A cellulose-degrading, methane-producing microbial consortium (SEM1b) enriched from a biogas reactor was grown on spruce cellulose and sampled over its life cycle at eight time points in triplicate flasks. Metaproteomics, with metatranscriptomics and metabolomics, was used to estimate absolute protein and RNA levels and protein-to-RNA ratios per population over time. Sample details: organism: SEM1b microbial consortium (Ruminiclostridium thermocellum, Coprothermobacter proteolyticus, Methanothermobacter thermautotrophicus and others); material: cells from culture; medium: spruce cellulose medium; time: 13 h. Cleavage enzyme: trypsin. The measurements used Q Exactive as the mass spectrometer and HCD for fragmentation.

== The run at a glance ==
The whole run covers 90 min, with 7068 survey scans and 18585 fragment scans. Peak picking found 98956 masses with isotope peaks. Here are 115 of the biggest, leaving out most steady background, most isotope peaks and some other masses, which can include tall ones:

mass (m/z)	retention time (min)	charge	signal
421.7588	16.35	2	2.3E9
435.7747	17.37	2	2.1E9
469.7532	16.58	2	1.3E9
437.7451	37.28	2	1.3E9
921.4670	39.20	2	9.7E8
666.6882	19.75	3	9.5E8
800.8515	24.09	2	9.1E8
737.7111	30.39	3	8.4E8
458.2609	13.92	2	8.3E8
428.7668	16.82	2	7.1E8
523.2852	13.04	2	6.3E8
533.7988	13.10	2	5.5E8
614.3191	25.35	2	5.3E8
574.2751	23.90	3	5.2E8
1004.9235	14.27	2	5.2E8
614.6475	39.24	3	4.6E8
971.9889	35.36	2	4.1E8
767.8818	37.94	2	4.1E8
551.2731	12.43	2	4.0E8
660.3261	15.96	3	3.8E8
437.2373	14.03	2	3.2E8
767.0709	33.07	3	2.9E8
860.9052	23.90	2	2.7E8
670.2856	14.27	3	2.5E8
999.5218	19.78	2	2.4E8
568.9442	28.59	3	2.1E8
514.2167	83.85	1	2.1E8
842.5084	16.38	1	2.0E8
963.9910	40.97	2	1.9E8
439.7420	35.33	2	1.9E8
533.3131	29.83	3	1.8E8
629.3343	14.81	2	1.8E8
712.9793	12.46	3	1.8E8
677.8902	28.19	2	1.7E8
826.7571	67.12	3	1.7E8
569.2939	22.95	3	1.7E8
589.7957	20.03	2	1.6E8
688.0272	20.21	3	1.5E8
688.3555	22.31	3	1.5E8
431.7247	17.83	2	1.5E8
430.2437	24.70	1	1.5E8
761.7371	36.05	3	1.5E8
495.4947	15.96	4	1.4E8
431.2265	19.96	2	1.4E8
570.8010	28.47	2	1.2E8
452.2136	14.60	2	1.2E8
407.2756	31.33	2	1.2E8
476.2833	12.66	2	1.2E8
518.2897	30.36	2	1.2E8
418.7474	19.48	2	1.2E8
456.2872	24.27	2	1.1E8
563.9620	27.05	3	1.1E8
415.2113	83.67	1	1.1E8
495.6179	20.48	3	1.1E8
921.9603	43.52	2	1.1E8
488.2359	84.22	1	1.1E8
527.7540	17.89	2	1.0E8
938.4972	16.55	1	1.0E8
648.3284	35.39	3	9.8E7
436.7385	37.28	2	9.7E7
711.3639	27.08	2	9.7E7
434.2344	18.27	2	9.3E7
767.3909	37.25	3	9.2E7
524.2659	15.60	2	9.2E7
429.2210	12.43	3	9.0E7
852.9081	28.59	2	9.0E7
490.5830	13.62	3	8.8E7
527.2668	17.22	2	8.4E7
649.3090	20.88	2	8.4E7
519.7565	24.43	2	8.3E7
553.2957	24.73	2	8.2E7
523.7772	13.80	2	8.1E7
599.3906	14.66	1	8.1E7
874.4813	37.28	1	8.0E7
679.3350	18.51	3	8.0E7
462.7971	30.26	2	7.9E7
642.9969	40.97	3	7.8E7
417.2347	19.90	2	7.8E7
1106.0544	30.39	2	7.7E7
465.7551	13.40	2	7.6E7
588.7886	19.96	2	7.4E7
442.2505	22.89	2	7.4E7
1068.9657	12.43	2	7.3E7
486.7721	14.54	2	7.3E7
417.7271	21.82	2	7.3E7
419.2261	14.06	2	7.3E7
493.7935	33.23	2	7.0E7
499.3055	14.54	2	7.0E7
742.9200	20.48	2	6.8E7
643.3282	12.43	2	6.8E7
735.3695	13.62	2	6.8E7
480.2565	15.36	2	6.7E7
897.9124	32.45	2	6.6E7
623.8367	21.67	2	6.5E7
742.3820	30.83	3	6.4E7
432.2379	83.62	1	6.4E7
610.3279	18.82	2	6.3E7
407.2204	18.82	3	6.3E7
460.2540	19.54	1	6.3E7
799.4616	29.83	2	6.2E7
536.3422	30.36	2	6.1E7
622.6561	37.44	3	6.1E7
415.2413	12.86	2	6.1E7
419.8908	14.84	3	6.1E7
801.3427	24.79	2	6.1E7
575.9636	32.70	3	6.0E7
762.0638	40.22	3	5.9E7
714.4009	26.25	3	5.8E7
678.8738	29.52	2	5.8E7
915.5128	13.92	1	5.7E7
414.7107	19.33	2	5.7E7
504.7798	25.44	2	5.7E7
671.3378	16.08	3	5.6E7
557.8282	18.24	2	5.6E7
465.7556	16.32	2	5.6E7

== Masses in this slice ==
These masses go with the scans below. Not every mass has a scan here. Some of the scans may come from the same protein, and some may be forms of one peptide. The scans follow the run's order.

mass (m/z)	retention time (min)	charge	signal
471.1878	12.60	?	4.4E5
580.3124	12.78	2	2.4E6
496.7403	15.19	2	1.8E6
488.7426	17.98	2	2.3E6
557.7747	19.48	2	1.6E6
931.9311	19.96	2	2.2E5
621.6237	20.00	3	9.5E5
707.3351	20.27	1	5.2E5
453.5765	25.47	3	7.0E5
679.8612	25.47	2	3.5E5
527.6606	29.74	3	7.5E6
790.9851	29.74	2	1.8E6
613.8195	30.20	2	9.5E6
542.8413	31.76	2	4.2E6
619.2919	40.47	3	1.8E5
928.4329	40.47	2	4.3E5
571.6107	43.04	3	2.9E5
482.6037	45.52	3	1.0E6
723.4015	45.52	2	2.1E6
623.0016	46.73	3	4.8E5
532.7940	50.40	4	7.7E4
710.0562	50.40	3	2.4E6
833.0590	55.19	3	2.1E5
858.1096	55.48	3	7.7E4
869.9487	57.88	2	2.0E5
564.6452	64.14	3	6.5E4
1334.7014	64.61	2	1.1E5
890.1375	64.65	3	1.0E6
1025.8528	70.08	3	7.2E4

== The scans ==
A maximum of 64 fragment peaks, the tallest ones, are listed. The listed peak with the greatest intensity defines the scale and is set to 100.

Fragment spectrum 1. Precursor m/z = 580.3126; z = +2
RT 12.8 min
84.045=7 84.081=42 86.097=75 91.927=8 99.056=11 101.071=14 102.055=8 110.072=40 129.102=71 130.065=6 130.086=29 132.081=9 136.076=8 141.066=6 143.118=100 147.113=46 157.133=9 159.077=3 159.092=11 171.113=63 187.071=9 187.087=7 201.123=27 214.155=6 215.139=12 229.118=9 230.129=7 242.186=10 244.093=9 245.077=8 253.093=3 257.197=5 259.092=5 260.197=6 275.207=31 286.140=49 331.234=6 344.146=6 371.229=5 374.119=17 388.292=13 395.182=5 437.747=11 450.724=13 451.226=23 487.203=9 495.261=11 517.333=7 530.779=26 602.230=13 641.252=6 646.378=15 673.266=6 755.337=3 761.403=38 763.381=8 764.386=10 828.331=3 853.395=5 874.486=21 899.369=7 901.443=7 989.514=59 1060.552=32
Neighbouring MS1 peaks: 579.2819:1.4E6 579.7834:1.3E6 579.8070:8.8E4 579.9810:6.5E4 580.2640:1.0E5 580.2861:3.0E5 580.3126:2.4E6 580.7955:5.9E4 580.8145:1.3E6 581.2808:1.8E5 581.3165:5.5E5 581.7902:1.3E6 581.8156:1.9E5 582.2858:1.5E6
Rank 1: VADLDEEIKK
Confidence in the match: very strong
Could also be: -
Source protein: Type II secretion system protein E (Cthe_1107, A3DEG0, Acetivibrio thermocellus)
Identified fragments: a2 = 143.118, imm L/I = 86.097, y1-H2O = 129.102, b2 = 171.113, y8 = 989.514, b3 = 286.140, y1 = 147.113, imm K-NH3 = 84.081, y6 = 761.403, y9 = 1060.552, y2 = 275.207, y1-NH3 = 130.086, internal-DL-CO = 201.123, y9++ = 530.779, y7 = 874.486, internal-DEE = 374.119, y5 = 646.378, y3 = 388.292, y7++ = 437.747, y8++ = 495.261, internal-IK = 242.186, internal-DL = 229.118, internal-AD = 187.071, internal-LDEE = 487.203, internal-DE = 245.077, imm E = 102.055, imm E-H2O = 84.045, y4 = 517.333, internal-DLD = 344.146, y2-H2O = 257.197, internal-EIK = 371.229, internal-EE = 259.092, internal-AD-CO = 159.077

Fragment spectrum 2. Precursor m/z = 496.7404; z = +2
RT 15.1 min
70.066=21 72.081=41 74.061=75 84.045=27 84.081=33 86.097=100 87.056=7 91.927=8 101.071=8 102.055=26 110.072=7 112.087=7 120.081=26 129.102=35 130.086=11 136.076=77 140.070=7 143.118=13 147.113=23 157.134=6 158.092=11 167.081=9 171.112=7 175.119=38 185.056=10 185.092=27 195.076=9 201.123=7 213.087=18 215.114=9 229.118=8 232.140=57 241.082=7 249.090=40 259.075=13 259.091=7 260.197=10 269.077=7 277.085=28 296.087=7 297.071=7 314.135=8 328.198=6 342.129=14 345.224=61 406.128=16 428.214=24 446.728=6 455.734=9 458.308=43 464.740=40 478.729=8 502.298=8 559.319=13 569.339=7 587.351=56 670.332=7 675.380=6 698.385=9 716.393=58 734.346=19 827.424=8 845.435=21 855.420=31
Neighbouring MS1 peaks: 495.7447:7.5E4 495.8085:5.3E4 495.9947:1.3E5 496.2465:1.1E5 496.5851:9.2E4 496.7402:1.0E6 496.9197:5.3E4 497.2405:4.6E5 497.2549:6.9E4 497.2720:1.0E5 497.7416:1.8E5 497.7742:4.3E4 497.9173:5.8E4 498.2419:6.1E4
Rank 1: M[Oxidation]EEELLGR
Confidence in the match: very strong
Could also be: -
Source protein: Type II secretion system protein E (Cthe_1107, A3DEG0, Acetivibrio thermocellus)
Identified fragments: imm L/I = 86.097, y3 = 345.224, y6 = 716.393, y2 = 232.140, y5 = 587.351, y4 = 458.308, parent-CH4SO++ = 464.740, a2 = 249.090, y1 = 175.119, b2 = 277.085, imm E-H2O = 84.045, imm E = 102.055, y7 = 845.435, b2-CH4SO = 213.087, b3 = 406.128, b3-CH4SO = 342.129, internal-LG-CO = 143.118, b2-H2O = 259.075, y1-NH3 = 158.092, y2-NH3 = 215.114, y6-H2O = 698.385, y7-H2O = 827.424, internal-EE-H2O = 241.082, imm R-NH3 = 112.087, internal-EE = 259.091, y5-H2O = 569.339, internal-LG = 171.112, y3-NH3 = 328.198

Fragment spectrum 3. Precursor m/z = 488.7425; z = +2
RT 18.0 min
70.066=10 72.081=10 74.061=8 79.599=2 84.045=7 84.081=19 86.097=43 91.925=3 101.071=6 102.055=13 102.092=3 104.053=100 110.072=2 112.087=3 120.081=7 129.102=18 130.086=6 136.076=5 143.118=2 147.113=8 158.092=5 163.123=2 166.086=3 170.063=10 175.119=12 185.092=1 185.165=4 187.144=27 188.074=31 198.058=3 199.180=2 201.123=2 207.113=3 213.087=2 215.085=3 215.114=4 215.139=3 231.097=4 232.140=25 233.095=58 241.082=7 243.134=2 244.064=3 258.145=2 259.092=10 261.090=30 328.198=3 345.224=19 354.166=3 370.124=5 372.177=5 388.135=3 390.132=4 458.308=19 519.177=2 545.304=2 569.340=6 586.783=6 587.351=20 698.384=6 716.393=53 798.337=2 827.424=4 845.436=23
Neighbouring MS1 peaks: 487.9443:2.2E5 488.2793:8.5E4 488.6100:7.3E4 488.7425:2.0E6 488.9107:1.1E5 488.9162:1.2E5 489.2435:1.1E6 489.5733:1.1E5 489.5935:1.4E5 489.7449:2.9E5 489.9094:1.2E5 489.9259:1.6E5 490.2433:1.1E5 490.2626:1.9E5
Relative to scan 2, the neutral mass is about 16.00 Da lighter. The peaks in common include scan 2's y1, y2, y3, y4, y5, y6 and y7. Moved by the same mass: that scan's b2 to 261.090, b3 to 390.132.
Rank 1: MEEELLGR
Confidence in the match: very strong
Could also be: -
Source protein: Type II secretion system protein E (Cthe_1107, A3DEG0, Acetivibrio thermocellus)
Identified fragments: imm M = 104.053, a2 = 233.095, y6 = 716.393, imm L/I = 86.097, b2 = 261.090, y2 = 232.140, y7 = 845.436, y5 = 587.351, y3 = 345.224, y4 = 458.308, imm E = 102.055, y1 = 175.119, internal-EE = 259.092, internal-EE-H2O = 241.082, imm E-H2O = 84.045, y6-H2O = 698.384, y5-H2O = 569.340, internal-EEL = 372.177, internal-EEE-H2O = 370.124, y1-NH3 = 158.092, y2-NH3 = 215.114, y7-H2O = 827.424, b3 = 390.132, internal-EE-CO = 231.097, internal-EEE = 388.135, y3-NH3 = 328.198, imm R-NH3 = 112.087, internal-EL-CO = 215.139, internal-EEL-H2O = 354.166, internal-EL = 243.134, b4 = 519.177

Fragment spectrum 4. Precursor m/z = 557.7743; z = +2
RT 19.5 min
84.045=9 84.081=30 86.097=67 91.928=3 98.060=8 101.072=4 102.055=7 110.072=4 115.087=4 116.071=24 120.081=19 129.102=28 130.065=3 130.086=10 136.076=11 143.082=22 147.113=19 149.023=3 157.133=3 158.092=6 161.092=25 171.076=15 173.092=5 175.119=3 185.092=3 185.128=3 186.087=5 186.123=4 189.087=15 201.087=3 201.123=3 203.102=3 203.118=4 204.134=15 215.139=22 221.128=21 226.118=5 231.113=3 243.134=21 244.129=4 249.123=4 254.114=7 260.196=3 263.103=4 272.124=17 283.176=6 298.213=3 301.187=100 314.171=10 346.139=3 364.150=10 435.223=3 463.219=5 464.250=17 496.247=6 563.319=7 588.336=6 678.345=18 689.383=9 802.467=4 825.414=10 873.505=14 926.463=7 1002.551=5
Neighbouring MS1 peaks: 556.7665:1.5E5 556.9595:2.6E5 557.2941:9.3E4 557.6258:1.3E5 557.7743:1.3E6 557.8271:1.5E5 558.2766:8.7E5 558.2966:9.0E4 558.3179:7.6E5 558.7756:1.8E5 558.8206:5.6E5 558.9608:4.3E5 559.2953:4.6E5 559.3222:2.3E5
Rank 1: STTFDVYPGK
Confidence in the match: very strong
Could also be: -
Source protein: Uncharacterized protein (Cthe_2572, A3DIJ3, Acetivibrio thermocellus)
Identified fragments: y3 = 301.187, imm K-NH3 = 84.081, y1-H2O = 129.102, a2 = 161.092, internal-TF-CO = 221.128, imm F = 120.081, y1 = 147.113, y6 = 678.345, b3-H2O = 272.124, y4 = 464.250, b2 = 189.087, b2-H2O = 171.076, y2 = 204.134, imm Y = 136.076, y1-NH3 = 130.086, internal-TFD = 364.150, y7 = 825.414, y5 = 563.319, y8 = 926.463, y3-H2O = 283.176, internal-TFDV = 463.219, y2-H2O = 186.123, internal-FD = 263.103, internal-TF = 249.123, internal-TT-H2O = 185.092, internal-TT = 203.102, internal-TF-H2O = 231.113, internal-TFD-H2O = 346.139

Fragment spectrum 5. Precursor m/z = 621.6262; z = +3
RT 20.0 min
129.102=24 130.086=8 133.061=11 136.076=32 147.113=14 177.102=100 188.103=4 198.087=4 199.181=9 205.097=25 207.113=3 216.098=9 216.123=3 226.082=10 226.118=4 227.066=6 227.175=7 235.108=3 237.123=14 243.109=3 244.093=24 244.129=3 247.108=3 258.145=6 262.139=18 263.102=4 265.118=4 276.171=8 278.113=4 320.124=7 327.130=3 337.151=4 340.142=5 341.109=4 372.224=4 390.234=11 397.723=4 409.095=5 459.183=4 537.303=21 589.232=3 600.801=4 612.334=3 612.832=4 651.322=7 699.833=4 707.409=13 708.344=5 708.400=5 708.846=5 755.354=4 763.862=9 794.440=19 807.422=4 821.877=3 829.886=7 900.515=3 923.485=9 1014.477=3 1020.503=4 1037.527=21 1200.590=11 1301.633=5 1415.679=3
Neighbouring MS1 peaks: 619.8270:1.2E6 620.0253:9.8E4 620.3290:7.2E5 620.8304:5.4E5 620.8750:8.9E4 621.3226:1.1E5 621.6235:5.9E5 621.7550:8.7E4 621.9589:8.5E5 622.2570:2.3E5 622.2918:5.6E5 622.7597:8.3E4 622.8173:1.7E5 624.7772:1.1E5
Rank 1: GFDQNTYNESGIFKDK
Confidence in the match: very strong
Could also be: -
Source protein: Type II secretion system protein E (Cthe_1107, A3DEG0, Acetivibrio thermocellus)
Identified fragments: a2 = 177.102, imm Y = 136.076, b2 = 205.097, y1-H2O = 129.102, internal-DQ = 244.093, y9 = 1037.527, y4 = 537.303, y7 = 794.440, y2 = 262.139, y1 = 147.113, internal-TY-CO = 237.123, y6 = 707.409, y10 = 1200.590, y3 = 390.234, y13-NH3++ = 763.862, internal-NT = 216.098, y8 = 923.485, y1-NH3 = 130.086, internal-FK = 276.171, b3 = 320.124, y14++ = 829.886, y11++ = 651.322, internal-SGI = 258.145, y11 = 1301.633, y12++ 13C = 708.846, y12++ = 708.344, internal-FD = 263.102, internal-NT-CO = 188.103, y12-NH3++ = 699.833, internal-YN = 278.113, y9-NH3 = 1020.503, internal-DQNT = 459.183, y7++ = 397.723, y10++ = 600.801, internal-NT-H2O = 198.087, internal-TY = 265.118, y3-H2O = 372.224, internal-QN = 243.109, internal-FD-CO = 235.108, y12 = 1415.679, internal-TY-H2O = 247.108, y2-H2O = 244.129

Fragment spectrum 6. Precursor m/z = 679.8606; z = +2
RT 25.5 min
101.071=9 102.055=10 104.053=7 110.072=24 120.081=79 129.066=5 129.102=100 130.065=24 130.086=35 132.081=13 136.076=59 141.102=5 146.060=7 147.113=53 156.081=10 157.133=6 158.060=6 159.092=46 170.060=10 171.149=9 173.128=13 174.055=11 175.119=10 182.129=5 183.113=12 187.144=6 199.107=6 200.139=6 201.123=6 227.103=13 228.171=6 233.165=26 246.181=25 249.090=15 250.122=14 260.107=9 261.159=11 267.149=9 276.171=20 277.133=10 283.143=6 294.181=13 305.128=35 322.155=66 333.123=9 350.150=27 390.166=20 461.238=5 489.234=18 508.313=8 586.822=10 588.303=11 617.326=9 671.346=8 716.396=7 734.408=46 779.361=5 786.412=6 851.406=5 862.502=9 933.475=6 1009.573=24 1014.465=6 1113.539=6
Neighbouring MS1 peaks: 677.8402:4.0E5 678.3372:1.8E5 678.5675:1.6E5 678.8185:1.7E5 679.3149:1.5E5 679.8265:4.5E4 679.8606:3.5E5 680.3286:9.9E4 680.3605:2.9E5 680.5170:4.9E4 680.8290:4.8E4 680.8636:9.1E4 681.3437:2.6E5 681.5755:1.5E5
Rank 1: WYFKPEYVVK
Confidence in the match: very strong
Could also be: -
Source protein: Uncharacterized protein (Cthe_2572, A3DIJ3, Acetivibrio thermocellus)
Identified fragments: y1-H2O = 129.102, imm F = 120.081, a2 = 322.155, imm Y = 136.076, y1 = 147.113, imm W = 159.092, y6 = 734.408, y1-NH3 = 130.086, b2 = 350.150, y2 = 246.181, y8 = 1009.573, internal-PEY = 390.166, internal-FK = 276.171, internal-PEYV = 489.234, internal-PE = 227.103, internal-PEYVV = 588.303, imm E = 102.055, y9++ = 586.822, y7 = 862.502, parent-NH3++ = 671.346, y4 = 508.313, y6-H2O = 716.396, internal-PE-CO = 199.107, b7 = 1014.465, b8 = 1113.539, y2-H2O = 228.171, b6 = 851.406

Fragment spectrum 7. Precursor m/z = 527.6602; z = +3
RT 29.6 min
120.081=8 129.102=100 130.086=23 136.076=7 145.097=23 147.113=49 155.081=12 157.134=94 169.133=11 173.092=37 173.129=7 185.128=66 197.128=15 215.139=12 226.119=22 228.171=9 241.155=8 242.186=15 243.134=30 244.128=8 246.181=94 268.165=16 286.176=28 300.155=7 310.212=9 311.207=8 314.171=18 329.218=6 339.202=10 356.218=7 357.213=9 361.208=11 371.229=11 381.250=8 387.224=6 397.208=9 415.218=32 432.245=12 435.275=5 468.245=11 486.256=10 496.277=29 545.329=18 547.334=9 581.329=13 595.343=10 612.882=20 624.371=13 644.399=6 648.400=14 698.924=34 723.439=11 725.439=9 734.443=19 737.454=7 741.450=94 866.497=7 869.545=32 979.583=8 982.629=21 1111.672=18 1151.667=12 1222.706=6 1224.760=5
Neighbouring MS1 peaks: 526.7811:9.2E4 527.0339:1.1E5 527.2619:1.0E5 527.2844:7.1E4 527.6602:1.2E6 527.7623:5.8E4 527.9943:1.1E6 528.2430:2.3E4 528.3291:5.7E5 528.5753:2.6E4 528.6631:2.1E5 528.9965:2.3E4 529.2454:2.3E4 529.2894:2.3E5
Rank 1: LATALEIKPVLADVK
Confidence in the match: very strong
Could also be: -
Source protein: Type II secretion system protein E (Cthe_1107, A3DEG0, Acetivibrio thermocellus)
Identified fragments: y1-H2O = 129.102, y2 = 246.181, a2 = 157.134, y7 = 741.450, b2 = 185.128, y1 = 147.113, internal-AT = 173.092, y13++ = 698.924, y4-NH3 = 415.218, y8 = 869.545, internal-LE = 243.134, internal-PVLAD = 496.277, b3 = 286.176, y1-NH3 = 130.086, internal-AT-CO = 145.097, internal-ATA-H2O = 226.119, y9 = 982.629, y11++ = 612.882, y14++ = 734.443, internal-ALE = 314.171, y5 = 545.329, y10 = 1111.672, b3-H2O = 268.165, internal-IK = 242.186, internal-PV = 197.128, y12++ = 648.400, b6-H2O = 581.329, internal-LE-CO = 215.139, internal-AT-H2O = 155.081, y4 = 432.245, y7++ = 371.229, y7-H2O = 723.439, y3 = 361.208, internal-PV-CO = 169.133, b4-H2O = 339.202, internal-PVLADV = 595.343, y14-H2O++ = 725.439, b4 = 357.213, y2-H2O = 228.171, y10-H2O++ = 547.334, internal-PVL = 310.212, internal-ATA = 244.128, internal-PVLA = 381.250, internal-LEI = 356.218, internal-LAD = 300.155, a4 = 329.218, y6 = 644.399, y11 = 1224.760, y8++ = 435.275

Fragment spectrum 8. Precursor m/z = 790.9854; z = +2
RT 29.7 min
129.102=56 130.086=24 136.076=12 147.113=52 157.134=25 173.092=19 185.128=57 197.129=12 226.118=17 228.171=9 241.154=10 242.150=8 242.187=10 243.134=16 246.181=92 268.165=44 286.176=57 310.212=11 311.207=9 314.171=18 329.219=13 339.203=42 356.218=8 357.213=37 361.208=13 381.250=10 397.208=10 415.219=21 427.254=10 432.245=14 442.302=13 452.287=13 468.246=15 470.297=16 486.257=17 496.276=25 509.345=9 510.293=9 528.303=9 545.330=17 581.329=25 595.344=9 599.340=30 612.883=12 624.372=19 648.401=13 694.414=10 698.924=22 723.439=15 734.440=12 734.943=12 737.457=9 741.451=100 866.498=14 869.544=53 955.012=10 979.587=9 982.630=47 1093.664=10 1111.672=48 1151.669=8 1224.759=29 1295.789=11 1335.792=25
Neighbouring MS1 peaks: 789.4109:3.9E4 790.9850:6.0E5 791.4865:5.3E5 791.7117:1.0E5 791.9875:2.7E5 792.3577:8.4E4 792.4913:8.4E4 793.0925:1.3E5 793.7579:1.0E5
Same neutral mass as scan 7, in a different charge state and at about the same time. Shared peaks include scan 7's y8, y9, y10, y11, y11++, y12++, y13++ and y14++.
Rank 1: LATALEIKPVLADVK
Confidence in the match: very strong
Could also be: -
Source protein: Type II secretion system protein E (Cthe_1107, A3DEG0, Acetivibrio thermocellus)
Identified fragments: y7 = 741.451, y2 = 246.181, b3 = 286.176, b2 = 185.128, y1-H2O = 129.102, y8 = 869.544, y1 = 147.113, y10 = 1111.672, y9 = 982.630, b3-H2O = 268.165, b4-H2O = 339.203, b4 = 357.213, b6 = 599.340, y11 = 1224.759, a2 = 157.134, b13 = 1335.792, internal-PVLAD = 496.276, b6-H2O = 581.329, y1-NH3 = 130.086, y13++ = 698.924, y4-NH3 = 415.219, internal-AT = 173.092, internal-ALE = 314.171, y5 = 545.330, internal-LE = 243.134, b5 = 470.297, y7-H2O = 723.439, y4 = 432.245, y3 = 361.208, a5 = 442.302, y12++ = 648.401, b5-H2O = 452.287, a4 = 329.219, y11++ = 612.883, y14++ 13C = 734.943, y14++ = 734.440, internal-PV = 197.129, internal-PVL = 310.212, y12 = 1295.789, internal-ALEI = 427.254, internal-PVLA = 381.250, y10-H2O = 1093.664, b7-H2O = 694.414, internal-IK = 242.187, internal-PVLADV = 595.344, y5-NH3 = 528.303, y2-H2O = 228.171, internal-LEI = 356.218

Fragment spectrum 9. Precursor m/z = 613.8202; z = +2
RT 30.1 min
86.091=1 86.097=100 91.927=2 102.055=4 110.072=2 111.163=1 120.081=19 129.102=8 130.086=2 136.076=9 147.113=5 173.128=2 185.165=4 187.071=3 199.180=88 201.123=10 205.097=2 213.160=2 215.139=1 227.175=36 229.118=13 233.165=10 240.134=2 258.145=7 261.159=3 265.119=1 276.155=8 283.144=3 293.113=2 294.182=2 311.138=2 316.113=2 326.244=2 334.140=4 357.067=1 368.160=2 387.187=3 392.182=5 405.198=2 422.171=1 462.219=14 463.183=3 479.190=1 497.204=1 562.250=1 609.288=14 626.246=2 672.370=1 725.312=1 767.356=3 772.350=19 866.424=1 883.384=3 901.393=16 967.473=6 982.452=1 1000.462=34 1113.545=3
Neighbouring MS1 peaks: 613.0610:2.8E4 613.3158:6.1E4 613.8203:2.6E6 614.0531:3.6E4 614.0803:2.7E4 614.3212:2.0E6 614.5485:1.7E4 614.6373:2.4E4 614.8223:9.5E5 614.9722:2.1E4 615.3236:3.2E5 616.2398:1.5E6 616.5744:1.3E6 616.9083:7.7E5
Rank 1: LIVEYFGEEK
Confidence in the match: very strong
Could also be: -
Source protein: Type II secretion system protein E (Cthe_1107, A3DEG0, Acetivibrio thermocellus)
Identified fragments: imm L/I = 86.097, a2 = 199.180, b2 = 227.175, y8 = 1000.462, imm F = 120.081, y6 = 772.350, y7 = 901.393, y5 = 609.288, y4 = 462.219, internal-VE = 229.118, internal-VE-CO = 201.123, imm Y = 136.076, y2 = 276.155, y1-H2O = 129.102, y2-H2O = 258.145, y1 = 147.113, internal-VEY = 392.182, internal-IV-CO = 185.165, internal-FGE = 334.140, imm E = 102.055, internal-GE = 187.071, y3-H2O = 387.187, internal-FGEE = 463.183, y7-H2O = 883.384, internal-YF-CO = 283.144, y9 = 1113.545, internal-YF = 311.138, b3 = 326.244, y3 = 405.198, internal-EY = 293.113, internal-GEE = 316.113, y1-NH3 = 130.086, internal-FG = 205.097, internal-IV = 213.160, internal-YFG = 368.160, internal-EYFG = 497.204, internal-EY-CO = 265.119, y8-H2O = 982.452

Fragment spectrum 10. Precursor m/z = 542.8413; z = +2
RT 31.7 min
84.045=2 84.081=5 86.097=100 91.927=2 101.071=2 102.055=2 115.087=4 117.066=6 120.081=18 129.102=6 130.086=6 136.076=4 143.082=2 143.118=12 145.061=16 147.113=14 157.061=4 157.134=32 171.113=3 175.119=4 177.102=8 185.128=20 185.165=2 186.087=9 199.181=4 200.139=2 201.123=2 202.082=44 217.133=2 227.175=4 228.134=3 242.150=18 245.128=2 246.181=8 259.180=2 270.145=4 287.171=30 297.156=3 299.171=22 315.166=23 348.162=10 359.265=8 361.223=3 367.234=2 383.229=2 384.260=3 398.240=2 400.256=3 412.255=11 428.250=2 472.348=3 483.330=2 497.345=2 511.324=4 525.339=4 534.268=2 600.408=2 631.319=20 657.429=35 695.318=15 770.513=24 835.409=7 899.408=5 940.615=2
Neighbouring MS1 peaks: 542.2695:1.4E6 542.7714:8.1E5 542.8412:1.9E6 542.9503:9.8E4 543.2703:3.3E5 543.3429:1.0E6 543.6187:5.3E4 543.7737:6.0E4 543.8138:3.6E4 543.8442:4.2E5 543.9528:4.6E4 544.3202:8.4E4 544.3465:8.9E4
Rank 1: SGGLIGQILVK
Confidence in the match: very strong
Could also be: -
Source protein: Type II secretion system protein E (Cthe_1107, A3DEG0, Acetivibrio thermocellus)
Identified fragments: imm L/I = 86.097, b3 = 202.082, y6 = 657.429, a4 = 287.171, y7 = 770.513, b4 = 315.166, internal-IGQ = 299.171, internal-QI = 242.150, b2 = 145.061, y1 = 147.113, internal-GL-CO = 143.118, internal-LIGQ = 412.255, internal-GQ = 186.087, y2 = 246.181, y3 = 359.265, y1-H2O = 129.102, a2 = 117.066, y1-NH3 = 130.086, imm K-NH3 = 84.081, internal-LI-CO = 199.181, internal-LI = 227.175, a5 = 400.256, internal-GL = 171.113, y4 = 472.348, internal-GGL = 228.134, b4-H2O = 297.156, imm Q = 101.071, y5 = 600.408, y9 = 940.615, imm Q-NH3 = 84.045, b5 = 428.250

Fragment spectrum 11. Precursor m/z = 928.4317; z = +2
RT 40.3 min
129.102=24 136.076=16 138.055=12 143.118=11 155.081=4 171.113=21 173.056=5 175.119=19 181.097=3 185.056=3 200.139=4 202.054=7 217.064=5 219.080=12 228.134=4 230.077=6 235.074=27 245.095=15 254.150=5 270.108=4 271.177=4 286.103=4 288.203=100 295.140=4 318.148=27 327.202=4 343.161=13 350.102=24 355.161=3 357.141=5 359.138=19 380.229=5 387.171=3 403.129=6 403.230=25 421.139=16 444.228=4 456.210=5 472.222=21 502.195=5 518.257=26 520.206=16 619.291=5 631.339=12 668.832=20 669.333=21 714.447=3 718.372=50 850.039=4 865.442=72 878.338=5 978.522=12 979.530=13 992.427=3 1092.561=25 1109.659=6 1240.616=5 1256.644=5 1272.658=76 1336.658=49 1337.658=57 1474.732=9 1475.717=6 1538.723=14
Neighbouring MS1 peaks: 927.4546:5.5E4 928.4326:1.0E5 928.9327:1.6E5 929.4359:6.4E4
Rank 1: VAM[Oxidation]SDPM[Oxidation]NIFSIDDLR
Confidence in the match: very strong
Could also be: -
Source protein: Type II secretion system protein E (Cthe_1107, A3DEG0, Acetivibrio thermocellus)
Identified fragments: y2 = 288.203, y11-CH4SO = 1272.658, y7 = 865.442, y11 13C = 1337.658, y6 = 718.372, y11 = 1336.658, b3 = 318.148, internal-M[Oxidation]S = 235.074, y4 = 518.257, y3 = 403.230, y9 = 1092.561, internal-M[Oxidation]SD = 350.102, b2 = 171.113, y11++ 13C = 669.333, internal-PM[Oxidation]NI = 472.222, y11++ = 668.832, y1 = 175.119, internal-PM[Oxidation]N = 359.138, internal-AM[Oxidation]SD = 421.139, b5 = 520.206, internal-PM[Oxidation] = 245.095, y13 = 1538.723, y8 13C = 979.530, y8 = 978.522, y5 = 631.339, internal-AM[Oxidation] = 219.080, a2 = 143.118, internal-M[Oxidation]S-H2O = 217.064, b5-H2O = 502.195, b5-CH4SO = 456.210, b3-CH4SO = 254.150, internal-PM[Oxidation]NIF = 619.291, b8 = 878.338, internal-NI = 228.134, internal-NI-CO = 200.139, y2-NH3 = 271.177, b4-H2O = 387.171

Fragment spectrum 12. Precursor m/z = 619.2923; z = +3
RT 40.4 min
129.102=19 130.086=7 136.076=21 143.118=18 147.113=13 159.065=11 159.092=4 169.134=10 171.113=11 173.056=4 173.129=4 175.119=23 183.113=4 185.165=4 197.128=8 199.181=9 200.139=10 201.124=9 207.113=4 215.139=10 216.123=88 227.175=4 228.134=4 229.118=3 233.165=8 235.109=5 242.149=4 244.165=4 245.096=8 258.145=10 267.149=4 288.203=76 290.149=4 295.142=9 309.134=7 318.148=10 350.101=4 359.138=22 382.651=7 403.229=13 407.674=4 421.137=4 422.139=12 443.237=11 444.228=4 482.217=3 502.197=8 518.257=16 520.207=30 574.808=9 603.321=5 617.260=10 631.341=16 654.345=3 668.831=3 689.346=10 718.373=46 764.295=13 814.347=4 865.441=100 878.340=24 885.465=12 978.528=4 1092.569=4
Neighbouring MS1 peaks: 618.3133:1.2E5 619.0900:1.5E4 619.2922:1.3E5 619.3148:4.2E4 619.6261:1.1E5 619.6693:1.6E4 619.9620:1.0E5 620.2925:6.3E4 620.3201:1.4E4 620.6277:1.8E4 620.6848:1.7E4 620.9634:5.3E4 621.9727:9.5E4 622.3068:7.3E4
Same neutral mass as scan 11, at another charge and at about the same time. Shared peaks include that scan's y3, y4, y5, y6, y7, y8, y9 and y11++.
Rank 1: VAM[Oxidation]SDPM[Oxidation]NIFSIDDLR
Confidence in the match: very strong
Could also be: -
Source protein: Type II secretion system protein E (Cthe_1107, A3DEG0, Acetivibrio thermocellus)
Identified fragments: y7 = 865.441, y2 = 288.203, y6 = 718.373, b5 = 520.207, b8 = 878.340, y1 = 175.119, internal-PM[Oxidation]N = 359.138, a2 = 143.118, y4 = 518.257, y5 = 631.341, y3 = 403.229, b7 = 764.295, b2 = 171.113, internal-NI-CO = 200.139, b3 = 318.148, b6 = 617.260, internal-SI = 201.124, internal-PM[Oxidation] = 245.096, b5-H2O = 502.197, internal-FS = 235.109, internal-M[Oxidation]SD = 350.101, y8 = 978.528, internal-SI-H2O = 183.113, internal-AM[Oxidation]SD = 421.137, internal-SI-CO = 173.129, internal-FS-CO = 207.113, a3 = 290.149, internal-NI = 228.134, y9 = 1092.569, internal-ID = 229.118, y11++ = 668.831

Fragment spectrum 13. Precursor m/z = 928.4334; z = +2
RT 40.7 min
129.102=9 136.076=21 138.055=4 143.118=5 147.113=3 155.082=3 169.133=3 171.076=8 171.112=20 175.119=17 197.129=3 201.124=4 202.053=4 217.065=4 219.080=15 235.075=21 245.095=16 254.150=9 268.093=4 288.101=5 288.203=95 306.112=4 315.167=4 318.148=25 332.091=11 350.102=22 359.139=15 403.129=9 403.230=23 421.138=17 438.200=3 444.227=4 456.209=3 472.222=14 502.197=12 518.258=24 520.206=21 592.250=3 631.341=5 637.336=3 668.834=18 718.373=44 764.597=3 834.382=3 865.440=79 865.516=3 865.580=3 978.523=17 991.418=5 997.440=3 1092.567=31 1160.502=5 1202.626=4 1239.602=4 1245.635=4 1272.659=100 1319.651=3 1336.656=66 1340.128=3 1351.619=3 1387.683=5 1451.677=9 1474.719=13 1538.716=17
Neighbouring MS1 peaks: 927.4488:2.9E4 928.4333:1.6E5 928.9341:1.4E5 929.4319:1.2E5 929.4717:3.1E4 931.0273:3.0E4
The same neutral mass as scan 12, at another charge and at about the same time. Recurring here: that scan's y3, y4, y5, y6, y7, y8, y9 and y11++.
Rank 1: VAM[Oxidation]SDPM[Oxidation]NIFSIDDLR
Confidence in the match: very strong
Could also be: -
Source protein: Type II secretion system protein E (Cthe_1107, A3DEG0, Acetivibrio thermocellus)
Identified fragments: y11-CH4SO = 1272.659, y2 = 288.203, y7 = 865.440, y11 = 1336.656, y6 = 718.373, y9 = 1092.567, b3 = 318.148, y4 = 518.258, y3 = 403.230, internal-M[Oxidation]SD = 350.102, b5 = 520.206, internal-M[Oxidation]S = 235.075, b2 = 171.112, y11++ = 668.834, internal-AM[Oxidation]SD = 421.138, y13 = 1538.716, y1 = 175.119, y8 = 978.523, internal-PM[Oxidation] = 245.095, internal-PM[Oxidation]N = 359.139, internal-AM[Oxidation] = 219.080, internal-PM[Oxidation]NI = 472.222, y13-CH4SO = 1474.719, b5-H2O = 502.197, internal-M[Oxidation]SD-H2O = 332.091, y12 = 1451.677, b3-CH4SO = 254.150, a2 = 143.118, b9 = 991.418, y5 = 631.341, internal-AM[Oxidation]S-H2O = 288.101, y12-CH4SO = 1387.683, y10 = 1239.602, internal-SI = 201.124, internal-M[Oxidation]S-H2O = 217.065, internal-AM[Oxidation]S = 306.112, b5-CH4SO = 456.209

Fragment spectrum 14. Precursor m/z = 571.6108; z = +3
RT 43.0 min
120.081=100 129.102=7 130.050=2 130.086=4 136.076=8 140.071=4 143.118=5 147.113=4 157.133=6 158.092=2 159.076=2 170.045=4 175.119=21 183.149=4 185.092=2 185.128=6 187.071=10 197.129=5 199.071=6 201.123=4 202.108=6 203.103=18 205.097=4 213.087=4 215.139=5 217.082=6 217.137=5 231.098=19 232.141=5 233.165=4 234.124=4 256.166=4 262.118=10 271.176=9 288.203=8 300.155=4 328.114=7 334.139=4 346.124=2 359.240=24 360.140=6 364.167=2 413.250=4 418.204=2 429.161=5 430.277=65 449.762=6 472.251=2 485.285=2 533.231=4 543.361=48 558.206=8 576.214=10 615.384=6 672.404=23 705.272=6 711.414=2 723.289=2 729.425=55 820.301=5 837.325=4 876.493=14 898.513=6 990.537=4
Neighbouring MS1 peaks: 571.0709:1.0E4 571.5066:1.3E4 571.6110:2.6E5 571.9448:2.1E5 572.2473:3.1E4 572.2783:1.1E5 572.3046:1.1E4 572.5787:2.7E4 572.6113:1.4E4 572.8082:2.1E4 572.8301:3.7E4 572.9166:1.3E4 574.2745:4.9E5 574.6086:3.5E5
Rank 1: unidentified

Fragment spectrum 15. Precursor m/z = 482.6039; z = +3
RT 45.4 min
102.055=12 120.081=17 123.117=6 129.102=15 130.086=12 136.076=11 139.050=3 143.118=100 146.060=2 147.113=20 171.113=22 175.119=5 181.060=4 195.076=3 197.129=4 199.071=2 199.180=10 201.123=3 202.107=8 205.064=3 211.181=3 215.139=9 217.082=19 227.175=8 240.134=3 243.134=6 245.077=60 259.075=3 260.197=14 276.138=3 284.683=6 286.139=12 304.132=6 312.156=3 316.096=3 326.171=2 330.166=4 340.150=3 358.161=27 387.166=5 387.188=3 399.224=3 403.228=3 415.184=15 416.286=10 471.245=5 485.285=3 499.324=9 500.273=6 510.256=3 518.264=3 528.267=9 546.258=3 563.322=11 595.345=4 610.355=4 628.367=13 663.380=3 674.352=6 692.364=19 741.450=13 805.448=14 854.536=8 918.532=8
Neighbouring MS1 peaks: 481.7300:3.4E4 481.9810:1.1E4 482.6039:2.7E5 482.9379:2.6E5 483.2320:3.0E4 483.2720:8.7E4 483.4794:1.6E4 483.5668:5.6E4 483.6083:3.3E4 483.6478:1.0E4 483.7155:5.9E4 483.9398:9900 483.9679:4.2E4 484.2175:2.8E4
Rank 1: GIDEILLEM[Oxidation]GVLK
Confidence in the match: very strong
Could also be: -
Source protein: Type II secretion system protein E (Cthe_1107, A3DEG0, Acetivibrio thermocellus)
Identified fragments: a2 = 143.118, internal-DE = 245.077, internal-IDE = 358.161, b2 = 171.113, y1 = 147.113, y6 = 692.364, internal-DE-CO = 217.082, y1-H2O = 129.102, b4 = 415.184, y7 = 805.448, y2 = 260.197, y6-CH4SO = 628.367, y7-CH4SO = 741.450, y1-NH3 = 130.086, b3 = 286.139, imm E = 102.055, y5 = 563.322, internal-IL-CO = 199.180, y4 = 416.286, y5-CH4SO = 499.324, b5 = 528.267, internal-EI-CO = 215.139, y8 = 918.532, internal-IL = 227.175, y8-CH4SO = 854.536, internal-EI = 243.134, internal-M[Oxidation]GV = 304.132, a5 = 500.273, y6-H2O = 674.352, internal-IDEI = 471.245, y7++ = 403.228, b5-H2O = 510.256, internal-IDE-H2O = 340.150, a4 = 387.188, internal-M[Oxidation]G = 205.064

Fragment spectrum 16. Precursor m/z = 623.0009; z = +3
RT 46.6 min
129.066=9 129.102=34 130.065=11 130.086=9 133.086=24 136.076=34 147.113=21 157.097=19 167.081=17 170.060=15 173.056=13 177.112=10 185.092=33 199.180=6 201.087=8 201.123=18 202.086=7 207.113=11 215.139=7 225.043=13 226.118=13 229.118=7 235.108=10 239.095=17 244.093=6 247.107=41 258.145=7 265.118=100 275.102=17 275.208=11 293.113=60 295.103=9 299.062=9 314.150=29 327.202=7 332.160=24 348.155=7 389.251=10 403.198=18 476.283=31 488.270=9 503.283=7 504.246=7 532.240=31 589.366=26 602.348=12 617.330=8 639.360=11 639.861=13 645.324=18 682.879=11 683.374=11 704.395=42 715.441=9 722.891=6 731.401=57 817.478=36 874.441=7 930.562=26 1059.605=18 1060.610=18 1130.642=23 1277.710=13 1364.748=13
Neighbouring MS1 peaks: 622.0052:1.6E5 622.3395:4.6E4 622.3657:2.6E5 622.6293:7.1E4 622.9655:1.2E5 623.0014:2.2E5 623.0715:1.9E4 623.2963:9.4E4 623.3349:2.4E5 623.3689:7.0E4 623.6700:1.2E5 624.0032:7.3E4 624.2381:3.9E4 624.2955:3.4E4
Rank 1: EYIPSFAELLDISNKK
Confidence in the match: very strong
Could also be: -
Source protein: Uncharacterized protein (Cthe_2572, A3DIJ3, Acetivibrio thermocellus)
Identified fragments: a2 = 265.118, b2 = 293.113, y13++ = 731.401, y6 = 704.395, y7 = 817.478, imm Y = 136.076, y1-H2O = 129.102, internal-PS = 185.092, internal-PSFAE = 532.240, y4 = 476.283, internal-PSF-H2O = 314.150, y8 = 930.562, y5 = 589.366, internal-PSF = 332.160, y10 = 1130.642, y1 = 147.113, internal-PS-CO = 157.097, internal-PSFAEL = 645.324, internal-IS = 201.123, y9 13C = 1060.610, internal-PSFA = 403.198, y9 = 1059.605, internal-PS-H2O = 167.081, b2-H2O = 275.102, y11 = 1277.710, y12 = 1364.748, y11++ 13C = 639.861, internal-SF-CO = 207.113, y2 = 275.208, y12++ = 682.879, y11++ = 639.360, y3 = 389.251, internal-SF = 235.108, y1-NH3 = 130.086, parent-NH3+++ = 617.330, internal-AE = 201.087, internal-FAE = 348.155, internal-LD = 229.118, y13-NH3++ = 722.891

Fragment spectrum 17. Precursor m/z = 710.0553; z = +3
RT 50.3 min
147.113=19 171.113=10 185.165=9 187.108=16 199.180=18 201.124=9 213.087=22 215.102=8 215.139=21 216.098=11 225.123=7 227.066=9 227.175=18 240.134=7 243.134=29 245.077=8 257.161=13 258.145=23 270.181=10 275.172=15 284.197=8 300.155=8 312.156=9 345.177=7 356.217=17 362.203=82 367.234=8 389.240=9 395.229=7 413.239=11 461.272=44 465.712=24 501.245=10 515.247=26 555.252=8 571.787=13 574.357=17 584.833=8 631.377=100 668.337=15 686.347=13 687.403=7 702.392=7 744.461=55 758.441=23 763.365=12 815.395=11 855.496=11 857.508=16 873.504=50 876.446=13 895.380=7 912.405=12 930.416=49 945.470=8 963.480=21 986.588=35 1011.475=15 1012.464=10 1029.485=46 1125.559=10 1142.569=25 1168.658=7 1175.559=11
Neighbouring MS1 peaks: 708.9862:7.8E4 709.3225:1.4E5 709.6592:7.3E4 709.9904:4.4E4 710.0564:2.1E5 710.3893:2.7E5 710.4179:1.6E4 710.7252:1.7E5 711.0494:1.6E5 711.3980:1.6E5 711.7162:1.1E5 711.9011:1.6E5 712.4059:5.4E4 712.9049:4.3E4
Rank 1: ESNKNIEDVLLELGLVSQK
Confidence in the match: very strong
Could also be: -
Source protein: Type II secretion system protein E (Cthe_1107, A3DEG0, Acetivibrio thermocellus)
Identified fragments: y6 = 631.377, y3 = 362.203, y7 = 744.461, y8 = 873.504, b8 = 930.416, b9 = 1029.485, y4 = 461.272, y9 = 986.588, internal-IE = 243.134, b9++ = 515.247, b10 = 1142.569, b8++ = 465.712, y2-NH3 = 258.145, internal-IE-CO = 215.139, y1 = 147.113, internal-LL = 227.175, internal-LL-CO = 199.180, y5 = 574.357, internal-LLE = 356.217, internal-VS = 187.108, b9-H2O = 1011.475, b6-H2O = 668.337, y2 = 275.172, b10++ = 571.787, b6 = 686.347, y2-H2O = 257.161, b8-H2O = 912.405, b7 = 815.395, internal-LELG = 413.239, y8-H2O = 855.496, internal-SQ = 216.098, b9-NH3 = 1012.464, internal-GLV = 270.181, internal-LG = 171.113, internal-ED-H2O = 227.066, internal-ELG = 300.155, internal-DV = 215.102, internal-ED = 245.077, b5-H2O = 555.252, internal-LGL = 284.197, y3-NH3 = 345.177, internal-IE-H2O = 225.123

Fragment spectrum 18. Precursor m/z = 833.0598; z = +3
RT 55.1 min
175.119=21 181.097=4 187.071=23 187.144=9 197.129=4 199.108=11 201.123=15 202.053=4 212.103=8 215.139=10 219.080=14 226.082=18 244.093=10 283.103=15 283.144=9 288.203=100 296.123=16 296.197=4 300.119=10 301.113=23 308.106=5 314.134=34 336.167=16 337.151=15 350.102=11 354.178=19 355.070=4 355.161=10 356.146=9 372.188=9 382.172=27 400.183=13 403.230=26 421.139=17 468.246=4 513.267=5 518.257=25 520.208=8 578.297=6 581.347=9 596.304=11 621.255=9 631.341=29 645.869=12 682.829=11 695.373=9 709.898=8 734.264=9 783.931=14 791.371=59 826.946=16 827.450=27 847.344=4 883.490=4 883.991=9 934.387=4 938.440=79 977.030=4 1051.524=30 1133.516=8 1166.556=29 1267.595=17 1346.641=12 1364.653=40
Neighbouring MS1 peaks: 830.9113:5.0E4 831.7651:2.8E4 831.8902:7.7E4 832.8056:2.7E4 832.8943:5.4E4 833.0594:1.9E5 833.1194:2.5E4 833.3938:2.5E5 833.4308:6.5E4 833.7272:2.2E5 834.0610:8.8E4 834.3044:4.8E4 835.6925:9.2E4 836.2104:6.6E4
Rank 1: ENGVLTVAM[Oxidation]SDPTDIFC[Carbamidomethyl]IDDIR
Confidence in the match: very strong
Could also be: -
Source protein: Type II secretion system protein E (Cthe_1107, A3DEG0, Acetivibrio thermocellus)
Identified fragments: y2 = 288.203, y7 = 938.440, y6 = 791.371, y11 = 1364.653, internal-DPT = 314.134, y8 = 1051.524, y9 = 1166.556, y5 = 631.341, b4-H2O = 382.172, y3 = 403.230, y4 = 518.257, b3 = 301.113, y1 = 175.119, b2-H2O = 226.082, internal-AM[Oxidation]SD = 421.139, y10 = 1267.595, internal-DPT-H2O = 296.123, b3-H2O = 283.103, internal-TV = 201.123, internal-AM[Oxidation] = 219.080, b4 = 400.183, y11-H2O = 1346.641, y11++ = 682.829, b6-H2O = 596.304, internal-M[Oxidation]SD = 350.102, internal-PT = 199.108, internal-SDP = 300.119, internal-LT = 215.139, b2 = 244.093, internal-LT-CO = 187.144, b7-H2O = 695.373, a4 = 372.188, b11 = 1133.516, internal-FC[Carbamidomethyl] = 308.106, b5 = 513.267, internal-LT-H2O = 197.129, internal-PT-H2O = 181.097

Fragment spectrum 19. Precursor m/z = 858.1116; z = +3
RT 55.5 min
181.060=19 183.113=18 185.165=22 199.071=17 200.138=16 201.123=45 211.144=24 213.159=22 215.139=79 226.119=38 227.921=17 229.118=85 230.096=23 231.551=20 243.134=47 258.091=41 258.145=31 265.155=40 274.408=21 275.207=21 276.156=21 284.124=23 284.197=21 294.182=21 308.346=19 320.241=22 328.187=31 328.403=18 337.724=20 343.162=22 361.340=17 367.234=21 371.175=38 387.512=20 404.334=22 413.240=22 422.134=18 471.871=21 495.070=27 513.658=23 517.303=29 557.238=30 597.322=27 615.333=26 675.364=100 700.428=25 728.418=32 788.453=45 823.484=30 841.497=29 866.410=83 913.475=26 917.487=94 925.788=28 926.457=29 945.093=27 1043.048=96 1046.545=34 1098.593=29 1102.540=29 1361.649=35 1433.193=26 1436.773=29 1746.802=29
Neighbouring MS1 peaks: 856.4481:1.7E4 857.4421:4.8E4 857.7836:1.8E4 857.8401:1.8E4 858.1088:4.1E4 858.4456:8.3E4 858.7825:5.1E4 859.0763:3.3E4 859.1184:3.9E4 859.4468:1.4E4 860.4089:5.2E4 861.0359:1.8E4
Rank 1: LTTGLEIIPC[Carbamidomethyl]LADEEQ[Deamidated]ISAQLEK
Confidence in the match: very strong
Could also be: -
Source protein: Type II secretion system protein E (Cthe_1107, A3DEG0, Acetivibrio thermocellus)
Identified fragments: y6 = 675.364, y8 = 917.487, y15++ = 866.410, b2 = 215.139, y7 = 788.453, internal-IPC[Carbamidomethyl] = 371.175, y12 = 1361.649, y9 = 1046.545, b7 = 728.418, y2-H2O = 258.145, internal-PC[Carbamidomethyl]LAD = 557.238, b8-H2O = 823.484, b8 = 841.497, y4 = 517.303, b10 = 1098.593, b6-H2O = 597.322, b6 = 615.333, a7 = 700.428, internal-GLEI = 413.240, y2 = 276.156

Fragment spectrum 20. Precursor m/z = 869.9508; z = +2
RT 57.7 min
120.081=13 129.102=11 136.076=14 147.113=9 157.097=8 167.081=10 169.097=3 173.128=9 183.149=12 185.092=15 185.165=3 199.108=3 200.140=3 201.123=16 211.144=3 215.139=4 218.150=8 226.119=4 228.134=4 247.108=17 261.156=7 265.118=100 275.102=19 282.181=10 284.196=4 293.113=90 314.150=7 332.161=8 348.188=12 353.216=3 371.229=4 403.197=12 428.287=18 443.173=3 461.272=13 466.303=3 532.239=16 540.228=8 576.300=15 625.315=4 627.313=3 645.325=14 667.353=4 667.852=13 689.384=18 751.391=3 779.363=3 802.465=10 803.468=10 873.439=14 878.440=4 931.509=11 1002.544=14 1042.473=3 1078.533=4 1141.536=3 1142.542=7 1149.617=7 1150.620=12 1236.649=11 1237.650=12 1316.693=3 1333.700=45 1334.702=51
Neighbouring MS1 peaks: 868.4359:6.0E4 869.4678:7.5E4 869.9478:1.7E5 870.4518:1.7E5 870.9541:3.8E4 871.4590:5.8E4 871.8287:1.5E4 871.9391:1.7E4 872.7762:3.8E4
Compared with scan 16, the neutral mass is about 128.09 Da lighter. The peaks in common include scan 16's b2 and y1. Shifted by that mass: that scan's y3 to 261.156 (y2 here), y4 to 348.188 (y3 here), y5 to 461.272 (y4 here), y6 to 576.300 (y5 here), y7 to 689.384 (y6 here).
Rank 1: EYIPSFAELLDISNK
Confidence in the match: very strong
Could also be: -
Source protein: Uncharacterized protein (Cthe_2572, A3DIJ3, Acetivibrio thermocellus)
Identified fragments: a2 = 265.118, b2 = 293.113, y12 13C = 1334.702, y12 = 1333.700, b2-H2O = 275.102, y6 = 689.384, internal-PSFAE = 532.239, internal-IS = 201.123, internal-PS = 185.092, y5 = 576.300, imm Y = 136.076, y9 = 1002.544, internal-PSFAEL = 645.325, imm F = 120.081, y4 = 461.272, y11 13C = 1237.650, internal-PSFA = 403.197, y3 = 348.188, internal-IP-CO = 183.149, y1-H2O = 129.102, y11 = 1236.649, y8 = 931.509, internal-PS-H2O = 167.081, y7 13C = 803.468, y7 = 802.465, y1 = 147.113, internal-IS-CO = 173.128, internal-PSF = 332.161, internal-PS-CO = 157.097, internal-PSF-H2O = 314.150, y2 = 261.156, y10 = 1149.617, y12++ = 667.353, internal-IP = 211.144

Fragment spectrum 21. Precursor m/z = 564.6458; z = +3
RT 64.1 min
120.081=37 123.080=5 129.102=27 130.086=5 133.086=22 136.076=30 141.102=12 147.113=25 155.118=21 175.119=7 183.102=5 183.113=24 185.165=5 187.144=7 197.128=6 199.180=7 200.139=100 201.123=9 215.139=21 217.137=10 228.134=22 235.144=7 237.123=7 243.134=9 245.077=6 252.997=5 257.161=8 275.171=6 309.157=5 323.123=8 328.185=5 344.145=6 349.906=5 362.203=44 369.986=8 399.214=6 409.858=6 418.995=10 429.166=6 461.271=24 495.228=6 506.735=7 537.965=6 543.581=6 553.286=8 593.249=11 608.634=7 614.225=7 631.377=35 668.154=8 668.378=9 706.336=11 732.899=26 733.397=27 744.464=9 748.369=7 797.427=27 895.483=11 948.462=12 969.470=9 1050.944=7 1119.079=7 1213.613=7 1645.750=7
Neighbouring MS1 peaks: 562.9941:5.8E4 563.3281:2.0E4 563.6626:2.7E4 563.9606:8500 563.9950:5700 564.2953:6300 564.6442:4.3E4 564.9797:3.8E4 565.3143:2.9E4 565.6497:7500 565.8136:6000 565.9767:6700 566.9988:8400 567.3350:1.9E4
Compared with scan 17, this peptide measures about 436.23 Da lighter. Recurring here: scan 17's y1, y2, y3, y4, y6 and y7.
Rank 1: NIEDVLLELGLVSQK with a sodium ion in place of a proton (+21.982 Da); the site is not settled
Confidence in the match: strong
Could also be: -
Source protein: Type II secretion system protein E (Cthe_1107, A3DEG0, Acetivibrio thermocellus)
Identified fragments: a2 = 200.139, y3 = 362.203, y6 = 631.377, y13++ 13C = 733.397, y1-H2O = 129.102, y13++ = 732.899, y1 = 147.113, y4 = 461.271, b2 = 228.134, internal-IE-CO = 215.139, b8 = 948.462, y8 = 895.483, y7 = 744.464, internal-IE = 243.134, y12++ = 668.378, y2-H2O = 257.161, internal-EDV = 344.145, internal-ED = 245.077, y2 = 275.171, internal-DVL = 328.185, y1-NH3 = 130.086

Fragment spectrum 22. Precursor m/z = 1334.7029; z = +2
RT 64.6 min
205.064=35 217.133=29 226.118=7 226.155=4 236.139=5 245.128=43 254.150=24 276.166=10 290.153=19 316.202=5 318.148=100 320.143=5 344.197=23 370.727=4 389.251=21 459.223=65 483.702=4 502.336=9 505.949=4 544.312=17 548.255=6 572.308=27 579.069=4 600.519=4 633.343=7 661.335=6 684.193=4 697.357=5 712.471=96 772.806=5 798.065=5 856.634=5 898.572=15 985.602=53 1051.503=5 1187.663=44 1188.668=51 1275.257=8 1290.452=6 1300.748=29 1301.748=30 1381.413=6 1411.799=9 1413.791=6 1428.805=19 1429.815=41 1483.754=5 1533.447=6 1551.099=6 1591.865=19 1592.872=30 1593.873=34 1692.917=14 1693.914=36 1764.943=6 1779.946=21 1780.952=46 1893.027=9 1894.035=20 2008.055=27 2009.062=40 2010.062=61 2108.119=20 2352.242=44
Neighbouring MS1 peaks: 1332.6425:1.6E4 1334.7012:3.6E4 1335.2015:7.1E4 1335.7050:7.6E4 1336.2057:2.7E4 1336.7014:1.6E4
Rank 1: M[Oxidation]GIPFVDLSTYQISDSSVPLLITR
Confidence in the match: very strong
Could also be: -
Source protein: Type II secretion system protein E (Cthe_1107, A3DEG0, Acetivibrio thermocellus)
Identified fragments: b3 = 318.148, y6 = 712.471, internal-PFVD = 459.223, y18 13C2 = 2010.062, y9 = 985.602, y11 13C = 1188.668, y11 = 1187.663, internal-PF = 245.128, y18 13C = 2009.062, b2 = 205.064, y14 13C2 = 1593.873, y14 13C = 1592.872, y12 13C = 1301.748, y12 = 1300.748, internal-PF-CO = 217.133, internal-PFVDL = 572.308, y18 = 2008.055, b3-CH4SO = 254.150, internal-PFV = 344.197, y16 = 1779.946, y3 = 389.251, y13 = 1428.805, y14 = 1591.865, a3 = 290.153, y8 = 898.572, y15 = 1692.917, y2 = 276.166, y4 = 502.336, y17 = 1893.027, a6 = 633.343, b6 = 661.335

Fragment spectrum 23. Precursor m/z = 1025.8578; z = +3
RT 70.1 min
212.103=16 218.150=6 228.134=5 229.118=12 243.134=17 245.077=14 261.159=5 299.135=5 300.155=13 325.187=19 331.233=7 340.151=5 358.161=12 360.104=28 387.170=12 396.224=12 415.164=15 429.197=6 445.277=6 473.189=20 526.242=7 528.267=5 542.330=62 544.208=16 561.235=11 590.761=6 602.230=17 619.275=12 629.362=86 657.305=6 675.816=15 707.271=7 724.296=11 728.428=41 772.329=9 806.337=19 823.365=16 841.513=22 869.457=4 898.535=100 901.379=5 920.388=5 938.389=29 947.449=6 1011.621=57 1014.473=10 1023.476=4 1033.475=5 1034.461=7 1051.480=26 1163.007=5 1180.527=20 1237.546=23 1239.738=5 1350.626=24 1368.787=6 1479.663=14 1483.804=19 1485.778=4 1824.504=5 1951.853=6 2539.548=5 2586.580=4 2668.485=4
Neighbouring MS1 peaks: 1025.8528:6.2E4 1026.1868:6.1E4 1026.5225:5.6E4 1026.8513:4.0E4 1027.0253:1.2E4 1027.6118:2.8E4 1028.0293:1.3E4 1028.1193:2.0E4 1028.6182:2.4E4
Rank 1: QM[Oxidation]GVEYVDIEGIEIDEDIIGLVSPNLAK
Confidence in the match: very strong
Could also be: -
Source protein: Type II secretion system protein E (Cthe_1107, A3DEG0, Acetivibrio thermocellus)
Identified fragments: y9 = 898.535, y6 = 629.362, y5 = 542.330, y10 = 1011.621, y7 = 728.428, b8 = 938.389, internal-DED = 360.104, b9 = 1051.480, b12 = 1350.626, b11 = 1237.546, y8 = 841.513, internal-IDED = 473.189, b10 = 1180.527, y14 = 1483.804, b7-NH3 = 806.337, internal-PNL = 325.187, internal-IE = 243.134, b7 = 823.365, b5-NH3 = 544.208, b2-CH4SO = 212.103, b4-NH3 = 415.164, internal-DE = 245.077, b13 = 1479.663, internal-IEG = 300.155, internal-PNLA = 396.224, internal-DIE = 358.161, internal-VE = 229.118, b6 = 724.296, b5 = 561.235, y3 = 331.233, b9-NH3 = 1034.461, b6-NH3 = 707.271, b17 = 1951.853, y4 = 445.277, y13 = 1368.787, y2 = 218.150, internal-EGIE = 429.197, internal-NL = 228.134, internal-SPN = 299.135, b8-H2O = 920.388, y12 = 1239.738, b9-H2O = 1033.475, internal-DIE-H2O = 340.151, a9 = 1023.476

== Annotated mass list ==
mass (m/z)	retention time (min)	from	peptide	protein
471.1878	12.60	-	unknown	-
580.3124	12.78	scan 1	VADLDEEIKK	Type II secretion system protein E (A3DEG0)
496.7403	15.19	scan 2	M[Oxidation]EEELLGR	Type II secretion system protein E (A3DEG0)
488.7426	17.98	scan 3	MEEELLGR	Type II secretion system protein E (A3DEG0)
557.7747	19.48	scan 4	STTFDVYPGK	Uncharacterized protein (A3DIJ3)
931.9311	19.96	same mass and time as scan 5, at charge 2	GFDQNTYNESGIFKDK	Type II secretion system protein E (A3DEG0)
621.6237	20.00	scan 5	GFDQNTYNESGIFKDK	Type II secretion system protein E (A3DEG0)
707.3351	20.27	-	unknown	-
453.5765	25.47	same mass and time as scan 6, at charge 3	WYFKPEYVVK	Uncharacterized protein (A3DIJ3)
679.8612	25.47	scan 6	WYFKPEYVVK	Uncharacterized protein (A3DIJ3)
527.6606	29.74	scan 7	LATALEIKPVLADVK	Type II secretion system protein E (A3DEG0)
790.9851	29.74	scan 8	LATALEIKPVLADVK	Type II secretion system protein E (A3DEG0)
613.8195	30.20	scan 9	LIVEYFGEEK	Type II secretion system protein E (A3DEG0)
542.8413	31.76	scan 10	SGGLIGQILVK	Type II secretion system protein E (A3DEG0)
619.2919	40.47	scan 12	VAM[Oxidation]SDPM[Oxidation]NIFSIDDLR	Type II secretion system protein E (A3DEG0)
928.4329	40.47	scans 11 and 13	VAM[Oxidation]SDPM[Oxidation]NIFSIDDLR	Type II secretion system protein E (A3DEG0)
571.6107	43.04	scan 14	unknown	-
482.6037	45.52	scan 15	GIDEILLEM[Oxidation]GVLK	Type II secretion system protein E (A3DEG0)
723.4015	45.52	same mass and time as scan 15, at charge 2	GIDEILLEM[Oxidation]GVLK	Type II secretion system protein E (A3DEG0)
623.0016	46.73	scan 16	EYIPSFAELLDISNKK	Uncharacterized protein (A3DIJ3)
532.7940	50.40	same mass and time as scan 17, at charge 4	ESNKNIEDVLLELGLVSQK	Type II secretion system protein E (A3DEG0)
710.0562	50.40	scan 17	ESNKNIEDVLLELGLVSQK	Type II secretion system protein E (A3DEG0)
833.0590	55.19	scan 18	ENGVLTVAM[Oxidation]SDPTDIFC[Carbamidomethyl]IDDIR	Type II secretion system protein E (A3DEG0)
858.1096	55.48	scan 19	LTTGLEIIPC[Carbamidomethyl]LADEEQ[Deamidated]ISAQLEK	Type II secretion system protein E (A3DEG0)
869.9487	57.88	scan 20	EYIPSFAELLDISNK	Uncharacterized protein (A3DIJ3)
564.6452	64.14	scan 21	NIEDVLLELGLVSQK plus a sodium ion in place of a proton (+21.982 Da), site not determined	Type II secretion system protein E (A3DEG0)
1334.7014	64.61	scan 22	M[Oxidation]GIPFVDLSTYQISDSSVPLLITR	Type II secretion system protein E (A3DEG0)
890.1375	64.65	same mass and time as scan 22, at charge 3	M[Oxidation]GIPFVDLSTYQISDSSVPLLITR	Type II secretion system protein E (A3DEG0)
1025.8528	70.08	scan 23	QM[Oxidation]GVEYVDIEGIEIDEDIIGLVSPNLAK	Type II secretion system protein E (A3DEG0)

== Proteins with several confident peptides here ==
- Scans 1, 2, 3, 5, 7, 8, 9, 10, 11, 12, 13, 15, 17, 18, 19, 21, 22 and 23: 14 peptides of Type II secretion system protein E (Cthe_1107, A3DEG0, Acetivibrio thermocellus). These scans cover residues 8-20, 33-51, 61-84, 98-134, 139-148, 171-178, 201-216, 242-252, 268-295, 311-349 and 367-376 of its 787 residues.
- Scans 4, 6, 16 and 20: 4 peptides of Uncharacterized protein (Cthe_2572, A3DIJ3, Acetivibrio thermocellus). These scans cover residues 2-27 and 178-187 of its 206 residues.